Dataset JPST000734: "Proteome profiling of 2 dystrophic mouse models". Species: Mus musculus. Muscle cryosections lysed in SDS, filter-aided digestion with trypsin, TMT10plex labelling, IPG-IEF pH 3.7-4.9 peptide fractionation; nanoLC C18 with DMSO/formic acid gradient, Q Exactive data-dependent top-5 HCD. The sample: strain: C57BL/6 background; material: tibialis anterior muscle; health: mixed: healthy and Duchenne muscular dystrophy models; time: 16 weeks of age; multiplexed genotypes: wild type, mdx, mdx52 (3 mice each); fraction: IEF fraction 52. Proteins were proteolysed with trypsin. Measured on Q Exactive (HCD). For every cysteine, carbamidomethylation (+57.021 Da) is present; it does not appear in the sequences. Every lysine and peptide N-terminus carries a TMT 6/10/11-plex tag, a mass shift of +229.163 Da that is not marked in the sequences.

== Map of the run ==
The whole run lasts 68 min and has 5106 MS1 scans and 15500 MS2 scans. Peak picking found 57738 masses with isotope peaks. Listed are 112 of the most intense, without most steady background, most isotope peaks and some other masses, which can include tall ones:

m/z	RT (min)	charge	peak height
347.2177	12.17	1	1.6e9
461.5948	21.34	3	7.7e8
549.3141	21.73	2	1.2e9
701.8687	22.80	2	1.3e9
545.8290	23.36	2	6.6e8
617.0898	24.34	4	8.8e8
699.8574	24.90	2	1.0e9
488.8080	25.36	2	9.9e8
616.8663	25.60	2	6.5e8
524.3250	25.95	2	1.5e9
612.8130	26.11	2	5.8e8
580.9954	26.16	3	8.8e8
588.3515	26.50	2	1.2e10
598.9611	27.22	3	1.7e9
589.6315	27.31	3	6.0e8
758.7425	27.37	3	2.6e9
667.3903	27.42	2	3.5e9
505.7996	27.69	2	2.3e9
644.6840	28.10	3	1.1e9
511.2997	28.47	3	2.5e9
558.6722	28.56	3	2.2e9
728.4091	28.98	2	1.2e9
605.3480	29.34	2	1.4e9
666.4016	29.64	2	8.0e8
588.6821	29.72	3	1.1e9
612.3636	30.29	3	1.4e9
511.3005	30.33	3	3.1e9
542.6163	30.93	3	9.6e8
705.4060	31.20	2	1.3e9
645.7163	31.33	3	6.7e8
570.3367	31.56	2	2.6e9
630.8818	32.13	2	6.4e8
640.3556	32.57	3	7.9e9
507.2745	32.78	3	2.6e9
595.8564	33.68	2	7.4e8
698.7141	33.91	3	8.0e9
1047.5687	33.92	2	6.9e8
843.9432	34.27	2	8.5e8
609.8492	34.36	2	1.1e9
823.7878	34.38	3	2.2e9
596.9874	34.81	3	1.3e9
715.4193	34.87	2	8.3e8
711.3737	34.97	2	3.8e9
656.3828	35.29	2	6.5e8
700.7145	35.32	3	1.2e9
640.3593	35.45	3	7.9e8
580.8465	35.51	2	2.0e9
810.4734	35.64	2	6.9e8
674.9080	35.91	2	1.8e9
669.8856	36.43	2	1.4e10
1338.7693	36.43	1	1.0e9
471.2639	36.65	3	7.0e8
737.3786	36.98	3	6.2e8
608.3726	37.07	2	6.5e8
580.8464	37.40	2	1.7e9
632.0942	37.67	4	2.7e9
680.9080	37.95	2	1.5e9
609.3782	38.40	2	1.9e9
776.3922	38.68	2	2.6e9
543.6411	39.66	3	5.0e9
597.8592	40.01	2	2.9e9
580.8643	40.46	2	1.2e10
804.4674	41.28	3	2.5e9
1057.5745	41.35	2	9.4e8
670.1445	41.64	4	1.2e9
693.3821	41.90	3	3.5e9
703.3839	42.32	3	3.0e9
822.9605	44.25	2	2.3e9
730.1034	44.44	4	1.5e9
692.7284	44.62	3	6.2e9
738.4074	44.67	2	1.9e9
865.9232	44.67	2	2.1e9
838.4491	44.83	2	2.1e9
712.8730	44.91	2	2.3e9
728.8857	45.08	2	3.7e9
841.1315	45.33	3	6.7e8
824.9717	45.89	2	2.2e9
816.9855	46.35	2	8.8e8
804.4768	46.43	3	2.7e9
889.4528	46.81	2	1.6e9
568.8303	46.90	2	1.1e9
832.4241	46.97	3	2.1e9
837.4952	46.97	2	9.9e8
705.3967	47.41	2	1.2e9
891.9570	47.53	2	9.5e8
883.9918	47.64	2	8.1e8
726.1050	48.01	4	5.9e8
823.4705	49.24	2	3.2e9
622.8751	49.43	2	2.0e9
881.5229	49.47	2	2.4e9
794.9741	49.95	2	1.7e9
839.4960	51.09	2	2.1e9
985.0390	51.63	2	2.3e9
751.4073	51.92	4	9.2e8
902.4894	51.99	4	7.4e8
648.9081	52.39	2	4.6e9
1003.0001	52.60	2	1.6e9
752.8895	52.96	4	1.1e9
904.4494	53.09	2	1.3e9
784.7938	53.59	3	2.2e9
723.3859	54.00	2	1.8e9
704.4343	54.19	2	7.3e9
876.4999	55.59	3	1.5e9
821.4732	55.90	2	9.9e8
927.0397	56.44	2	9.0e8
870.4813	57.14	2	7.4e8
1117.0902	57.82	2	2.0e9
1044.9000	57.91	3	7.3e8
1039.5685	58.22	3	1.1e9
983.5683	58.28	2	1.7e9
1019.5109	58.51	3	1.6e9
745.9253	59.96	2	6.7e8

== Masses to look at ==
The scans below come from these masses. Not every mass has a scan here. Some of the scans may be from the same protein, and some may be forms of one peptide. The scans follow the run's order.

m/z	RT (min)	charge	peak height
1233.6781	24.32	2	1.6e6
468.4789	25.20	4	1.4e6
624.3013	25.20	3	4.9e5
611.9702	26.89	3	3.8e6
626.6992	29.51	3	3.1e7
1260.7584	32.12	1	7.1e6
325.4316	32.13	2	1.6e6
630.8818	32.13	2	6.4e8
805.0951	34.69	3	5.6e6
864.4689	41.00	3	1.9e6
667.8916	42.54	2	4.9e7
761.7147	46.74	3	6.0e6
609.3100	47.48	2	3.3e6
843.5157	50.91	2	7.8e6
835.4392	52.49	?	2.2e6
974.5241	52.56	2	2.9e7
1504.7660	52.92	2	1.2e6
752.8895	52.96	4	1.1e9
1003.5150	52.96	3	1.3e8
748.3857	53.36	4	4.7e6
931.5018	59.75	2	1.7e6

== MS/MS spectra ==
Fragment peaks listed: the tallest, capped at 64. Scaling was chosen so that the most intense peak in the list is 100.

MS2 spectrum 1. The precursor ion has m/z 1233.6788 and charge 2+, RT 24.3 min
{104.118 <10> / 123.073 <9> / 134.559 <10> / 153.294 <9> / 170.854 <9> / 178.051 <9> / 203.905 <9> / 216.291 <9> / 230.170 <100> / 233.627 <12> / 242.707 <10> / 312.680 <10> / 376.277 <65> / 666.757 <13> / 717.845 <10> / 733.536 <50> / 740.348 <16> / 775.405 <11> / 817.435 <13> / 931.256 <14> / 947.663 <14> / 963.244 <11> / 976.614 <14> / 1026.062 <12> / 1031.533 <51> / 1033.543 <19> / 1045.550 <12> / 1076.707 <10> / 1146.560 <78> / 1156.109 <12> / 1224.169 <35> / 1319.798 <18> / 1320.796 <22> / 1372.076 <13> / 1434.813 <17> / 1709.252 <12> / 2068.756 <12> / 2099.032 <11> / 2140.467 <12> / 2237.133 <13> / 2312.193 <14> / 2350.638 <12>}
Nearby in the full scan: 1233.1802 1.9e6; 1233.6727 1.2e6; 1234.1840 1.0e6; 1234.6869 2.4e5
Proposed peptide: GETSGRVDDNEETIKK at M+1 (probable)
Protein: Adenylate kinase isoenzyme 1 (Ak1, Q9R0Y5)
Identified fragments: intact tag (230.170); y1 (376.277); y2 (733.536); b6 (817.435); y4 (947.663); b8 (1031.533); b15++ (1045.550); y5 (1076.707); b9 (1146.560); prec-H2O++ (1224.169); y7 (1319.798); y7 13C (1320.796); y8 (1434.813)

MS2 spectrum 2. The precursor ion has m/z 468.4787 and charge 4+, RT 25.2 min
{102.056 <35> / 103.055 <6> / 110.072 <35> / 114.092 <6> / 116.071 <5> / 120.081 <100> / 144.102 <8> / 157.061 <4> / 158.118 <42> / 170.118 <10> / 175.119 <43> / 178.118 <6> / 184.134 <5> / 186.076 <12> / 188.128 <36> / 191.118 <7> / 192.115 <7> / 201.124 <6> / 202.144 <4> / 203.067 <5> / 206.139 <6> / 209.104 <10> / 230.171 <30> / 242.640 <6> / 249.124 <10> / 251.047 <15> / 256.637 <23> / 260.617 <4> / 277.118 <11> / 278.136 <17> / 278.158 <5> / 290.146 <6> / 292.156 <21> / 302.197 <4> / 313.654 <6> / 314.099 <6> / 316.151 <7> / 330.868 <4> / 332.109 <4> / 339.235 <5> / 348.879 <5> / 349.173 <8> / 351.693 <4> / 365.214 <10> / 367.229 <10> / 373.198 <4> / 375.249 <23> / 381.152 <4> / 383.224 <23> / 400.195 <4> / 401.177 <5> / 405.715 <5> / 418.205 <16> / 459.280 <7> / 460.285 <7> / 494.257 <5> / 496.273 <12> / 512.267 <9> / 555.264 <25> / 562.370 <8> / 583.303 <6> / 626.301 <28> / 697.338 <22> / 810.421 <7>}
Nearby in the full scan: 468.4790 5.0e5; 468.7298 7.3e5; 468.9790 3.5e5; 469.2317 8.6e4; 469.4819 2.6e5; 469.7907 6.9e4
Proposed peptide: H[Oxidation]EAFESDLAAHQDR (probable)
Protein: Alpha-actinin-3 (Actn3, O88990) (or a close relative)
Identified fragments: immonium E (102.056); immonium H (110.072); immonium F (120.081); y1 (175.119); b1++ (192.115); internal SD (203.067); internal AH (209.104); intact tag (230.171); internal FE-CO (249.124); b2++ (256.637); internal FE (277.118); y4++ (278.136); y2 (290.146); b3++ (292.156); y5++ (313.654); internal ESD-H2O (314.099); internal SDL (316.151); internal ESD (332.109); y6++ (349.173); internal HQD (381.152); b1 (383.224); y3-H2O (400.195); y3-NH3 (401.177); y7++ (405.715); y3 (418.205); b2-H2O (494.257); b2 (512.267); y4 (555.264); b3 (583.303); y5 (626.301); y6 (697.338); y7 (810.421)

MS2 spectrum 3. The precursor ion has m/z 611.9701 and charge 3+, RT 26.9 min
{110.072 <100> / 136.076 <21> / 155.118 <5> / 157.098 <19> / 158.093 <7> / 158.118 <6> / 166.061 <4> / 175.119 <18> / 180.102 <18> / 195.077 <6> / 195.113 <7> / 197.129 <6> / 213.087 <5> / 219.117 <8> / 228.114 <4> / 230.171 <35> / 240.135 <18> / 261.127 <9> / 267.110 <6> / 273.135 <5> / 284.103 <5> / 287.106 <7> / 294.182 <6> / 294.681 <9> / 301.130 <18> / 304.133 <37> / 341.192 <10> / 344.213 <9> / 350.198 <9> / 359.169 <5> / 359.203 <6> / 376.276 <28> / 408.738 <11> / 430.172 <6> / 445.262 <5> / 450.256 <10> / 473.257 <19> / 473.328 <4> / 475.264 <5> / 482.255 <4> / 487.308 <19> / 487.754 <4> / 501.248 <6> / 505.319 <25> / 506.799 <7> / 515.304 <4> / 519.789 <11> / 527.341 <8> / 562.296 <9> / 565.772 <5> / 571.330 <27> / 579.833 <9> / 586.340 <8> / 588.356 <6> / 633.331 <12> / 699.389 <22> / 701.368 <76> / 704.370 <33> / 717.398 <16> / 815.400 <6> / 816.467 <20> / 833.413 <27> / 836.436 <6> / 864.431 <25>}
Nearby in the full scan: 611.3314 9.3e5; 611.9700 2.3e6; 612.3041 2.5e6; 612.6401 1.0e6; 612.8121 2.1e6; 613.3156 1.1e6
Proposed peptide: NELDYHEAASVNSR (secure)
Protein: Alpha-actinin-3 (Actn3, O88990)
Identified fragments: immonium H (110.072); immonium Y (136.076); y1-NH3 (158.093); y1 (175.119); intact tag (230.171); internal HE (267.110); y5-NH3++ (273.135); internal YH (301.130); b1 (344.213); y3-NH3 (359.169); internal YHE (430.172); a2 (445.262); b2 (473.257); y4 (475.264); b6++ (501.248); y5 (562.296); b7++ (565.772); b3 (586.340); y6 (633.331); b4 (701.368); y7 (704.370); y8-H2O (815.400); y8 (833.413); a5 (836.436); b5 (864.431)

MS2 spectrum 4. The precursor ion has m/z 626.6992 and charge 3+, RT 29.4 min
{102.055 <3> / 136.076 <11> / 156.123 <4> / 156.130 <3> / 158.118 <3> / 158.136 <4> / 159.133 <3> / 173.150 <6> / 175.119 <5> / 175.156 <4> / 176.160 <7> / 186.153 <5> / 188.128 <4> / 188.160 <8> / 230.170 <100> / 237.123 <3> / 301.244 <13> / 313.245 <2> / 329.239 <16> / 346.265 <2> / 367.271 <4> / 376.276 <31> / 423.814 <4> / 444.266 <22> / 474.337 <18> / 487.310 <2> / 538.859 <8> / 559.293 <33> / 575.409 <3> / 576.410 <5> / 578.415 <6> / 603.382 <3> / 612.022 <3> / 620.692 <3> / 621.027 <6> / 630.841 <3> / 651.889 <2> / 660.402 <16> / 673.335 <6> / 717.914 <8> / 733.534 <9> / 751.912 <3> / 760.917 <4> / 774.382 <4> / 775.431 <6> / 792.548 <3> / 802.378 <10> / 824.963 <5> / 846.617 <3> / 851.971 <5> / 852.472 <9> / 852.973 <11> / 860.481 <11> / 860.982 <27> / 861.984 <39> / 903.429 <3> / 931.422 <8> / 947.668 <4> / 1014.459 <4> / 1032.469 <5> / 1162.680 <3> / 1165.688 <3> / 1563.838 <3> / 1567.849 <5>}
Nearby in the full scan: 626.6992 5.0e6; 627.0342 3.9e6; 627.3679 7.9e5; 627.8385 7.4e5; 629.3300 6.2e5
Proposed peptide: VDDNEETIKK (secure)
Protein: Adenylate kinase isoenzyme 1 (Ak1, Q9R0Y5)
Identified fragments: immonium E (102.055); intact tag (230.170); a1 (301.244); b1 (329.239); y2++ (367.271); y1 (376.276); y3++ (423.814); b2 (444.266); y4++ (474.337); y5++ (538.859); b3 (559.293); y6++ (603.382); prec-H2O+++ (620.692); prec-NH3+++ (621.027); y7-NH3++ (651.889); y7++ (660.402); b4 (673.335); y8++ (717.914); y2 (733.534); b9++ (751.912); a5 (774.382); y9++ (775.431); b5 (802.378); y3 (846.617); a6 (903.429); b6 (931.422); y4 (947.668); b7-H2O (1014.459); b7 (1032.469)

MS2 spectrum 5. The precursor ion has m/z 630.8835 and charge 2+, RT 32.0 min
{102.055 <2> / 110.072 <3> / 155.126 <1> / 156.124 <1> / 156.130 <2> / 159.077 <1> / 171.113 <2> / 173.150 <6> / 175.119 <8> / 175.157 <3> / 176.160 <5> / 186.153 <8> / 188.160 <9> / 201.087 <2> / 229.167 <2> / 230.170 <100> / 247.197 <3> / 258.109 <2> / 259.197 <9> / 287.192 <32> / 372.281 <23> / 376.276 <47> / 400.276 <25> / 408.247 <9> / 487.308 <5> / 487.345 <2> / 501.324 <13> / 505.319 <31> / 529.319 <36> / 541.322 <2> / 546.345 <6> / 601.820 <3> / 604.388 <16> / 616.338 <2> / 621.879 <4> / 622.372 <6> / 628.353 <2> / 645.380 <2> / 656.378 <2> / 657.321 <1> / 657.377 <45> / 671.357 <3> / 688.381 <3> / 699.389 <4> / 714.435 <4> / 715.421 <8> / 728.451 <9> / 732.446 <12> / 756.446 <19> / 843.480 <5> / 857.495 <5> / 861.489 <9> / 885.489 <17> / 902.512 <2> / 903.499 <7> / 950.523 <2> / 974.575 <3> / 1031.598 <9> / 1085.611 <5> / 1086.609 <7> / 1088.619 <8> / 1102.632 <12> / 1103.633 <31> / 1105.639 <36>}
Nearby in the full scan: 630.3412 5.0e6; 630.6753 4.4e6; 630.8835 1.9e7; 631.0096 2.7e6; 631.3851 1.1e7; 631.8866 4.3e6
Proposed peptide: GLEQVEK (secure)
Protein: Alpha-actinin-3 (Actn3, O88990)
Identified fragments: immonium E (102.055); intact tag (230.170); internal EQ (258.109); a1 (259.197); b1 (287.192); a2 (372.281); y1 (376.276); b2 (400.276); y2-H2O (487.308); a3 (501.324); y2 (505.319); b3 (529.319); y3 (604.388); prec-H2O++ (621.879); prec-NH3++ (622.372); b4 (657.377); y4-H2O (714.435); y4-NH3 (715.421); a5 (728.451); y4 (732.446); b5 (756.446); y5-H2O (843.480); a6 (857.495); y5 (861.489); b6 (885.489); y6 (974.575)

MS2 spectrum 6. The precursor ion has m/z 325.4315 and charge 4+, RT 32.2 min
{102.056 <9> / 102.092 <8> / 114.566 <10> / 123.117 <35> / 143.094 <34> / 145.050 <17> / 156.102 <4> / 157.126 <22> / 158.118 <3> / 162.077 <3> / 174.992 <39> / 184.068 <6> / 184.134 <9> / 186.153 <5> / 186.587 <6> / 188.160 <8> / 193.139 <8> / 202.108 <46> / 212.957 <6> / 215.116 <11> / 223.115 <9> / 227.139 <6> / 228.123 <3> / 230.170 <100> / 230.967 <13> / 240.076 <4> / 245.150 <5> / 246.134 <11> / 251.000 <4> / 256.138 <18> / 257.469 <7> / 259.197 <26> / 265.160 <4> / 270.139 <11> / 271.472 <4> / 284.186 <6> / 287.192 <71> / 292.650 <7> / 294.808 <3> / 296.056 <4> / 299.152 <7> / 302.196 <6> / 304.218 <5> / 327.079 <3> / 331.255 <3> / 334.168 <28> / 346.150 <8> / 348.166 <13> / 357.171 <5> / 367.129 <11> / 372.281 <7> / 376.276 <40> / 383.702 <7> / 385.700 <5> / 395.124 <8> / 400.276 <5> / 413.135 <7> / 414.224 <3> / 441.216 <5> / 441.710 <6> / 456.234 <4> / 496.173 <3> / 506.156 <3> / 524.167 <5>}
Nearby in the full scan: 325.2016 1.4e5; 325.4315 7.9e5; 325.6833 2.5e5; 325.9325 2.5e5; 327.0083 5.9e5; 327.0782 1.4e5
Compared with scan 5, the neutral mass is about 37.94 Da heavier. Shared peaks include scan 5's b1, b2 and y1.
Proposed peptide: GLEQVEK with a calcium ion in place of two protons (+37.947 Da) (unlocalised) (probable)
Protein: Alpha-actinin-3 (Actn3, O88990)
Identified fragments: immonium E (102.056); intact tag (230.170); a1 (259.197); b1 (287.192); a2 (372.281); y1 (376.276); y4++ (385.700); internal QVE[Cation:Ca] (395.124); b2 (400.276); y5-H2O++ (441.216); y5-NH3++ (441.710); internal EQVE[Cation:Ca] (524.167)

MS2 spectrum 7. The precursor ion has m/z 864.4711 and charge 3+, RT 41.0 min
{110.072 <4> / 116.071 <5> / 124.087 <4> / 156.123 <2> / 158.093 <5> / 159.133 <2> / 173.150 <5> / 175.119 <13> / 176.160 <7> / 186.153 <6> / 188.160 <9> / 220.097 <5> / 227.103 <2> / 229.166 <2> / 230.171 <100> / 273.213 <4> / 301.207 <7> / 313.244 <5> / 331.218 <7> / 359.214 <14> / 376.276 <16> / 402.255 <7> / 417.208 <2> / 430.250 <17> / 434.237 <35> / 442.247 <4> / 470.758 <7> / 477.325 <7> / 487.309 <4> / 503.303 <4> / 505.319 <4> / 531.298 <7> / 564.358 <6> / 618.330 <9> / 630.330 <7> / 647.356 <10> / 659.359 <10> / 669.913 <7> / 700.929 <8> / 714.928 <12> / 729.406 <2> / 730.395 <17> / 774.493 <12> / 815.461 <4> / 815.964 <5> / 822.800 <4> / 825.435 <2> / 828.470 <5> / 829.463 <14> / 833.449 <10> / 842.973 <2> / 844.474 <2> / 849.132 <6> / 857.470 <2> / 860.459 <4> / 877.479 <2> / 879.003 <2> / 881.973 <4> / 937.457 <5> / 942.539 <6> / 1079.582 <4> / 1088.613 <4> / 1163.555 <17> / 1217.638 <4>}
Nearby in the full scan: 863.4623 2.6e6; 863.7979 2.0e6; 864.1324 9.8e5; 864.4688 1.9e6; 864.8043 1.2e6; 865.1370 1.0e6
Proposed peptide: no peptide assigned

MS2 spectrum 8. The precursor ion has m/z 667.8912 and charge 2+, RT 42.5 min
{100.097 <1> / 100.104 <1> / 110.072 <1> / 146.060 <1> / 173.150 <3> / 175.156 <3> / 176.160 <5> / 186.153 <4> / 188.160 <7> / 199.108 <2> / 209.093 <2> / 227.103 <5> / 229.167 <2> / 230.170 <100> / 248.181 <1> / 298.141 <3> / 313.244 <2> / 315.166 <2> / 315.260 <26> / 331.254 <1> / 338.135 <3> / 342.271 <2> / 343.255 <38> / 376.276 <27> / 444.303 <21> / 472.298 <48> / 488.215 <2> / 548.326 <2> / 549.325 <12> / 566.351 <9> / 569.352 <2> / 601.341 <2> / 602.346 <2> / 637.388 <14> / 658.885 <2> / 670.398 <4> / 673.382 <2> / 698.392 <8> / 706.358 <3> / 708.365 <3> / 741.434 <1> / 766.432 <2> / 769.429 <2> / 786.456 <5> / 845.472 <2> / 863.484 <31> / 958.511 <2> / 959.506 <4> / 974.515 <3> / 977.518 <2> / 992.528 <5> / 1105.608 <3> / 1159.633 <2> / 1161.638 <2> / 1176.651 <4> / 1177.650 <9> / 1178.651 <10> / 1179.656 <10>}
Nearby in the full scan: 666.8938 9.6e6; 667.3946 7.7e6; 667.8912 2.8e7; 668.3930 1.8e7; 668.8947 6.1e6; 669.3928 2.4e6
Proposed peptide: LEPEAW[Trp->Kynurenin]K (probable)
Protein: Phosphatidylinositol transfer protein alpha isoform (Pitpna, P53810)
Identified fragments: internal EP-CO (199.108); internal EP-H2O (209.093); internal EP (227.103); intact tag (230.170); internal PEA (298.141); a1 (315.260); b1 (343.255); y1 (376.276); a2 (444.303); b2 (472.298); internal PEAW[Trp->Kynurenin] (488.215); y2-NH3 (549.325); y2 (566.351); b3 (569.352); y3 (637.388); prec-H2O++ (658.885); a4 (670.398); b4 (698.392); a5 (741.434); y4 (766.432); b5 (769.429); y5-H2O (845.472); y5 (863.484); b6 (959.506); y6-H2O (974.515); y6 (992.528)

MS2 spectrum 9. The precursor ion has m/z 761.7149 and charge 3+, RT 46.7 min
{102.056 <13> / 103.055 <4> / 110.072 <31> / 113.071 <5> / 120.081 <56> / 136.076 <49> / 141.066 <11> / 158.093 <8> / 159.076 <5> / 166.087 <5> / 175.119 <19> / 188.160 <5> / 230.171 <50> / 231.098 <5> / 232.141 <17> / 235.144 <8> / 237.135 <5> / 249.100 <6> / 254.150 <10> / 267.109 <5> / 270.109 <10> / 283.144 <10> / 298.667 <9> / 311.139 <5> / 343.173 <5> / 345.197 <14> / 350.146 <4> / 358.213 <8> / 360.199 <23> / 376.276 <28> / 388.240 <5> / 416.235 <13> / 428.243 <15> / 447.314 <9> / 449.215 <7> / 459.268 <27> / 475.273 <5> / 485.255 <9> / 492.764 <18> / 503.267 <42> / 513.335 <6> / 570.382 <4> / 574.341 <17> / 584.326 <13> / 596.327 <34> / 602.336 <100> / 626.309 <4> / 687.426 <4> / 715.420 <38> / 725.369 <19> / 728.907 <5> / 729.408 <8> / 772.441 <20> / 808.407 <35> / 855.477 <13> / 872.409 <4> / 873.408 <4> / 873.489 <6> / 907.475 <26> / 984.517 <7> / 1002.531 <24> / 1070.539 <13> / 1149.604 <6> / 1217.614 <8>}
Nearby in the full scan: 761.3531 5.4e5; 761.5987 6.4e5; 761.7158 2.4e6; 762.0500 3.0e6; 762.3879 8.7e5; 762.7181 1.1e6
Proposed peptide: DASVIGTEFYVM[Oxidation]EHVQGR (secure)
Protein: Acyl-CoA dehydrogenase family member 11 (Acad11, Q80XL6)
Identified fragments: immonium E (102.056); immonium H (110.072); immonium F (120.081); immonium Y (136.076); internal AS-H2O (141.066); y1-NH3 (158.093); internal AS (159.076); y1 (175.119); intact tag (230.171); internal TE (231.098); y2 (232.141); internal HV (237.135); internal EH-H2O (249.100); internal EH (267.109); internal FY-CO (283.144); y5++ (298.667); internal FY (311.139); y3-NH3 (343.173); b1 (345.197); y3 (360.199); a2 (388.240); b2 (416.235); y4 (459.268); a3 (475.273); b3-H2O (485.255); b3 (503.267); a4 (574.341); b4-H2O (584.326); y5 (596.327); b4 (602.336); a5 (687.426); b5 (715.420); y6 (725.369); b6 (772.441); y7-CH4SO (808.407); b7-H2O (855.477); y7 (872.409); y7 13C (873.408); b7 (873.489); y8-CH4SO (907.475); b8-H2O (984.517); b8 (1002.531); y9-CH4SO (1070.539); b9 (1149.604); y10-CH4SO (1217.614)

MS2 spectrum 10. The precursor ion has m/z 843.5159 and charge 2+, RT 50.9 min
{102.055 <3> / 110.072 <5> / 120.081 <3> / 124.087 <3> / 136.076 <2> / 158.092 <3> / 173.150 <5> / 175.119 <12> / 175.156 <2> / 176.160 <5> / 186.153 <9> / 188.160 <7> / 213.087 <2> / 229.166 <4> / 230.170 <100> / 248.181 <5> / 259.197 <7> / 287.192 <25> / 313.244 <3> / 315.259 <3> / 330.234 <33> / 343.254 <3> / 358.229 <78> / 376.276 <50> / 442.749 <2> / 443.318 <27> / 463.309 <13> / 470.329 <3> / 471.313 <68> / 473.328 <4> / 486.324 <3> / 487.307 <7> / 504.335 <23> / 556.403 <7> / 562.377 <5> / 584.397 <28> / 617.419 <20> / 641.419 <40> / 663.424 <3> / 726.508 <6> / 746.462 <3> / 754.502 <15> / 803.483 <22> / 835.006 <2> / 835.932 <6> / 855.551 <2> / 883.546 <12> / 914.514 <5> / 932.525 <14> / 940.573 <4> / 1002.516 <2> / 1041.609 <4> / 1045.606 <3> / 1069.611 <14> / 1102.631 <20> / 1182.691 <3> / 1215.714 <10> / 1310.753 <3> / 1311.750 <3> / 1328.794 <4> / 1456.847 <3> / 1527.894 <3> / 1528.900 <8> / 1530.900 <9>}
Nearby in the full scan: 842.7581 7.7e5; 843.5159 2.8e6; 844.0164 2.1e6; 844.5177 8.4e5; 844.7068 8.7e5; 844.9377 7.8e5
Proposed peptide: GAILGIQ[Deamidated]GEIQK (secure)
Protein: Alpha-actinin-3 (Actn3, O88990)
Identified fragments: immonium E (102.055); intact tag (230.170); a1 (259.197); b1 (287.192); a2 (330.234); b2 (358.229); y1 (376.276); a3 (443.318); b3 (471.313); y2-H2O (486.324); y2-NH3 (487.307); y2 (504.335); a4 (556.403); b4 (584.397); y3 (617.419); b5 (641.419); a6 (726.508); y4 (746.462); b6 (754.502); y5 (803.483); prec-NH3++ (835.006); a7 (855.551); b7 (883.546); y6-H2O (914.514); y6 (932.525); b8 (940.573); a9 (1041.609); y7 (1045.606); b9 (1069.611); y8 (1102.631); b10 (1182.691); y9 (1215.714); b11 (1310.753); b11 13C (1311.750); y10 (1328.794)

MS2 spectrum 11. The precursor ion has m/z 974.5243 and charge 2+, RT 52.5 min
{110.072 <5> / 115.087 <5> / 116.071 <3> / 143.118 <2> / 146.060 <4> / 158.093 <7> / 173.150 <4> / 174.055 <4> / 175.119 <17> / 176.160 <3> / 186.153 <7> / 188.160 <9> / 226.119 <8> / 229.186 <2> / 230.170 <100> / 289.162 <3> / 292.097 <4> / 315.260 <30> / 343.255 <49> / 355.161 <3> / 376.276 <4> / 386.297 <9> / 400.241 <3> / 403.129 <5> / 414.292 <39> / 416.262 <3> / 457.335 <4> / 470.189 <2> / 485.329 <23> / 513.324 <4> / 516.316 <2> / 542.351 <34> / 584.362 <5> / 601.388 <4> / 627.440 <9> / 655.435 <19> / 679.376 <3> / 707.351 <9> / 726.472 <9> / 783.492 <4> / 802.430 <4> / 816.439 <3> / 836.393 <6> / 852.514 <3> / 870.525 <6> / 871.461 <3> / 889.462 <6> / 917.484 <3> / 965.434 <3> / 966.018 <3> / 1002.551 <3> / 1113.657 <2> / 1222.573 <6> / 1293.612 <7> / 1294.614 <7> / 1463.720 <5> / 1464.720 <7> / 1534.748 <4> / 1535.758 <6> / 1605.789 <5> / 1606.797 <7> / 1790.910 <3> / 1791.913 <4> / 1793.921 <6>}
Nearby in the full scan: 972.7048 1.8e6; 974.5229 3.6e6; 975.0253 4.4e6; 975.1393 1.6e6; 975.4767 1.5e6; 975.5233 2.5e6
Proposed peptide: LAAGLAGSLEEQM[Dioxidation]AGLR (probable)
Protein: Alpha-actinin-3 (Actn3, O88990)
Identified fragments: y1-NH3 (158.093); y1 (175.119); intact tag (230.170); internal QM[Dioxidation] (292.097); a1 (315.260); b1 (343.255); a2 (386.297); b2 (414.292); y4 (416.262); a3 (457.335); b3 (485.329); b4 (542.351); a5 (627.440); b5 (655.435); y6 (707.351); b6 (726.472); b7 (783.492); y7 (836.393); b8-H2O (852.514); b8 (870.525); y8 (965.434); prec-NH3++ (966.018); y11 (1222.573); y12 (1293.612); y12 13C (1294.614); y14 (1463.720); y14 13C (1464.720); y15 (1534.748); y15 13C (1535.758); y16 (1605.789); y16 13C (1606.797)

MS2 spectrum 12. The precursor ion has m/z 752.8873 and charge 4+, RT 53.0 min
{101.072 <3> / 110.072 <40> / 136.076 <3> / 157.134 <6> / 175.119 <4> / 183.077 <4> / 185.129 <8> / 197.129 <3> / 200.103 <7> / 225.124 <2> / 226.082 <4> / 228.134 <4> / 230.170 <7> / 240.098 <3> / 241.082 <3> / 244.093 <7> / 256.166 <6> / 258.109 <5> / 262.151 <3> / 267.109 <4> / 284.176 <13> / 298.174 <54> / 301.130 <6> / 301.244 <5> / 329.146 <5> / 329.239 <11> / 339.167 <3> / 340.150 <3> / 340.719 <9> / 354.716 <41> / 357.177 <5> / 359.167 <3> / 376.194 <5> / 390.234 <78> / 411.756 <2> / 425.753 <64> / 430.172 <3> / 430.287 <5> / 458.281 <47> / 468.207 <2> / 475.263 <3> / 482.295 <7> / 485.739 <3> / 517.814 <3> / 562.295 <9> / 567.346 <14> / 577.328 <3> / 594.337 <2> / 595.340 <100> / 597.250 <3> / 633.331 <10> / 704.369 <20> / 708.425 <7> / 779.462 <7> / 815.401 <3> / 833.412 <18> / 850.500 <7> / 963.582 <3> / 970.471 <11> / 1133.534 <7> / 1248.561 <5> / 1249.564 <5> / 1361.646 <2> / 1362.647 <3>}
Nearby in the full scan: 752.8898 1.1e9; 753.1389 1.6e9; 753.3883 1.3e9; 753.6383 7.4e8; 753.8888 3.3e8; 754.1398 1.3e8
Relative to scan 3, the neutral mass is about 1174.63 Da heavier. Recurring here: scan 3's y1, y4, y5, y6, y7 and y8.
Proposed peptide: VEHIAALAQELNELDYHEAASVNSR (secure)
Protein: Alpha-actinin-3 (Actn3, O88990)
Identified fragments: immonium Q (101.072); immonium H (110.072); immonium Y (136.076); internal IA-CO (157.134); y1 (175.119); internal IA (185.129); internal AQ (200.103); internal NE-H2O (226.082); internal LN (228.134); intact tag (230.170); internal QE-H2O (240.098); internal NE (244.093); internal IAA (256.166); internal QE (258.109); y2 (262.151); internal EH (267.109); b3++ (298.174); internal YH (301.130); a1 (301.244); internal AQE (329.146); b1 (329.239); internal ELN-H2O (339.167); b4++ (354.716); internal ELN (357.177); y3-NH3 (359.167); y3 (376.194); b5++ (390.234); b6++ (425.753); internal YHE (430.172); a2 (430.287); b2 (458.281); y4 (475.263); b7++ (482.295); y9++ (485.739); b8++ (517.814); y5 (562.295); a3 (567.346); b3-H2O (577.328); b3 (595.340); y6 (633.331); y7 (704.369); b4 (708.425); b5 (779.462); y8-H2O (815.401); y8 (833.412); b6 (850.500); b7 (963.582); y9 (970.471); y10 (1133.534); y11 (1248.561); y11 13C (1249.564); y12 (1361.646); y12 13C (1362.647)

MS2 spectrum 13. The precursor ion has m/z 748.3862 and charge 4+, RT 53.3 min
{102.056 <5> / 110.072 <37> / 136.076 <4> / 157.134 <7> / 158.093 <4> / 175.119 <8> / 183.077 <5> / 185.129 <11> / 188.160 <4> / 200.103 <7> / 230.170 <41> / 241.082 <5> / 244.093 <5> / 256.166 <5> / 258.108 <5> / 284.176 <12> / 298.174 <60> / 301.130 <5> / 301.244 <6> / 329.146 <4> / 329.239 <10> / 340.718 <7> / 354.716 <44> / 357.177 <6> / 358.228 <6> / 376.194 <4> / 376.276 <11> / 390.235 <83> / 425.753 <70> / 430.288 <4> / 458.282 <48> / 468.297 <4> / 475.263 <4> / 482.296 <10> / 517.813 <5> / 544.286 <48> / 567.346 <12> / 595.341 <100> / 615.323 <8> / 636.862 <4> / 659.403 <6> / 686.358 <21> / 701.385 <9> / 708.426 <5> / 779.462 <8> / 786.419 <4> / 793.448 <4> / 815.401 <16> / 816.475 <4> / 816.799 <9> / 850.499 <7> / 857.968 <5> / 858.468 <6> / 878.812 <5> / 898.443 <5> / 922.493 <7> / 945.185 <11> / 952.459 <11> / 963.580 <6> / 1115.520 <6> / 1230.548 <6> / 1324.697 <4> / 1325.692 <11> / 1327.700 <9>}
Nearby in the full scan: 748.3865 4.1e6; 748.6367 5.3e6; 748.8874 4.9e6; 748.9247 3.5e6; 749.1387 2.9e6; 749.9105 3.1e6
Compared with scan 12, this peptide measures about 18.00 Da lighter. Shared peaks include scan 12's b6, b6++, b7, b7++, b8++, y1, y3 and y4. Moved by the same mass: that scan's y5 to 544.286, y6 to 615.323, y7 to 686.358, y8 to 815.401, y9 to 952.459.
Proposed peptide: VEHIAALAQELNELDYHEAAS[Dehydrated]VNSR (probable)
Protein: Alpha-actinin-3 (Actn3, O88990)
Identified fragments: immonium E (102.056); immonium H (110.072); immonium Y (136.076); internal IA-CO (157.134); y1-NH3 (158.093); y1 (175.119); internal IA (185.129); internal AQ (200.103); intact tag (230.170); internal NE (244.093); internal IAA (256.166); internal QE (258.108); b3++ (298.174); internal YH (301.130); a1 (301.244); internal AQE (329.146); b1 (329.239); b4++ (354.716); internal ELN (357.177); y3 (376.194); b5++ (390.235); b6++ (425.753); a2 (430.288); b2 (458.282); y4 (475.263); b7++ (482.296); b8++ (517.813); y5 (544.286); a3 (567.346); b3 (595.341); y6 (615.323); y7 (686.358); b4 (708.426); b5 (779.462); y8 (815.401); b6 (850.499); y9 (952.459); b7 (963.580); y10 (1115.520); y11 (1230.548)

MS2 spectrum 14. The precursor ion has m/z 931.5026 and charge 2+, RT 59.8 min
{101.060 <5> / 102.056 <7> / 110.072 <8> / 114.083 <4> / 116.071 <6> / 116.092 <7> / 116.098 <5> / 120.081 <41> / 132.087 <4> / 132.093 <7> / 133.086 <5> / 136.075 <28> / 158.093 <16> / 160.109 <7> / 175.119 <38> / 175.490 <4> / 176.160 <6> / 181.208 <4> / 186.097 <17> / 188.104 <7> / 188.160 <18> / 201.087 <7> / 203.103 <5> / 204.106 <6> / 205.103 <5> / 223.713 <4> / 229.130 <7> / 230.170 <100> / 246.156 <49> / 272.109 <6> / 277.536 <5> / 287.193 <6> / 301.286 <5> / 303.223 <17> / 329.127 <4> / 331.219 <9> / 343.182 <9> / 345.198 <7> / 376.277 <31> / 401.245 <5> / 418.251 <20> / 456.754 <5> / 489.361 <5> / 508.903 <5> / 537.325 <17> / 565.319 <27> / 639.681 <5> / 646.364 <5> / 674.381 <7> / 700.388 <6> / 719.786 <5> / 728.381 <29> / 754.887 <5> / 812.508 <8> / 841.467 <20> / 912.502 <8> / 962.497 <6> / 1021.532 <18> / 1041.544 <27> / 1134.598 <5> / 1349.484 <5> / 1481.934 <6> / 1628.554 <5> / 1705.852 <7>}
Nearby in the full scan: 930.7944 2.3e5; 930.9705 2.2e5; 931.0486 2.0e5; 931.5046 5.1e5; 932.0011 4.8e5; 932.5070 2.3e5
Proposed peptide: TSFYLAEFLVSEAR (secure)
Protein: Gamma-glutamyl hydrolase (Ggh, Q9Z0L8)
Identified fragments: immonium E (102.056); immonium F (120.081); immonium Y (136.075); y1-NH3 (158.093); y1 (175.119); internal AE (201.087); y2-NH3 (229.130); intact tag (230.170); y2 (246.156); a1 (303.223); b1 (331.219); b2 (418.251); a3 (537.325); b3 (565.319); y6 (674.381); a4 (700.388); b4 (728.381); b5 (841.467); b6 (912.502); y9 (1021.532); b7 (1041.544)

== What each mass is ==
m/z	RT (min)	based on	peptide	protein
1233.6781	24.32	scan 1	GETSGRVDDNEETIKK at M+1	Ak1
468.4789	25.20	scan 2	H[Oxidation]EAFESDLAAHQDR	Actn3 (or a close relative)
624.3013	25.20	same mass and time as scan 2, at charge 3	H[Oxidation]EAFESDLAAHQDR	Actn3 (or a close relative)
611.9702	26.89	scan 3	NELDYHEAASVNSR	Actn3
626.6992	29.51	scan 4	VDDNEETIKK	Ak1
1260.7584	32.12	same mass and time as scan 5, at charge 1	GLEQVEK	Actn3
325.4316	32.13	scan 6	GLEQVEK, carrying a calcium ion in place of two protons (+37.947 Da) at an undetermined site	Actn3
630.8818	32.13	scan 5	GLEQVEK	Actn3
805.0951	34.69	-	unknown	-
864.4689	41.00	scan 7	unknown	-
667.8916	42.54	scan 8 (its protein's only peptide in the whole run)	LEPEAW[Trp->Kynurenin]K	Pitpna (rests on one peptide)
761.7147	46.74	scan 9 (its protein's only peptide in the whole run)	DASVIGTEFYVM[Oxidation]EHVQGR	Acad11 (rests on one peptide)
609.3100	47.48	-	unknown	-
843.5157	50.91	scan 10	GAILGIQ[Deamidated]GEIQK	Actn3
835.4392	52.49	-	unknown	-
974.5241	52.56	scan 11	LAAGLAGSLEEQM[Dioxidation]AGLR	Actn3
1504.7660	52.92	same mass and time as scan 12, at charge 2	VEHIAALAQELNELDYHEAASVNSR	Actn3
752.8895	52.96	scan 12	VEHIAALAQELNELDYHEAASVNSR	Actn3
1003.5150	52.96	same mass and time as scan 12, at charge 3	VEHIAALAQELNELDYHEAASVNSR	Actn3
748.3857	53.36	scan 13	VEHIAALAQELNELDYHEAAS[Dehydrated]VNSR	Actn3
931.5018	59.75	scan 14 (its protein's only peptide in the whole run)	TSFYLAEFLVSEAR	Ggh (rests on one peptide)

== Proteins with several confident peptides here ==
- Scans 1 and 4: 2 peptides of Adenylate kinase isoenzyme 1 (Ak1, Q9R0Y5). These scans cover residues 133-148 of its 194 residues.
- Scans 2, 3, 5, 6, 10, 11, 12 and 13: 6 peptides of Alpha-actinin-3 (Actn3, O88990). These scans cover residues 383-389, 450-488, 579-590 and 669-685 of its 900 residues. 1 of the peptides could also come from a close relative.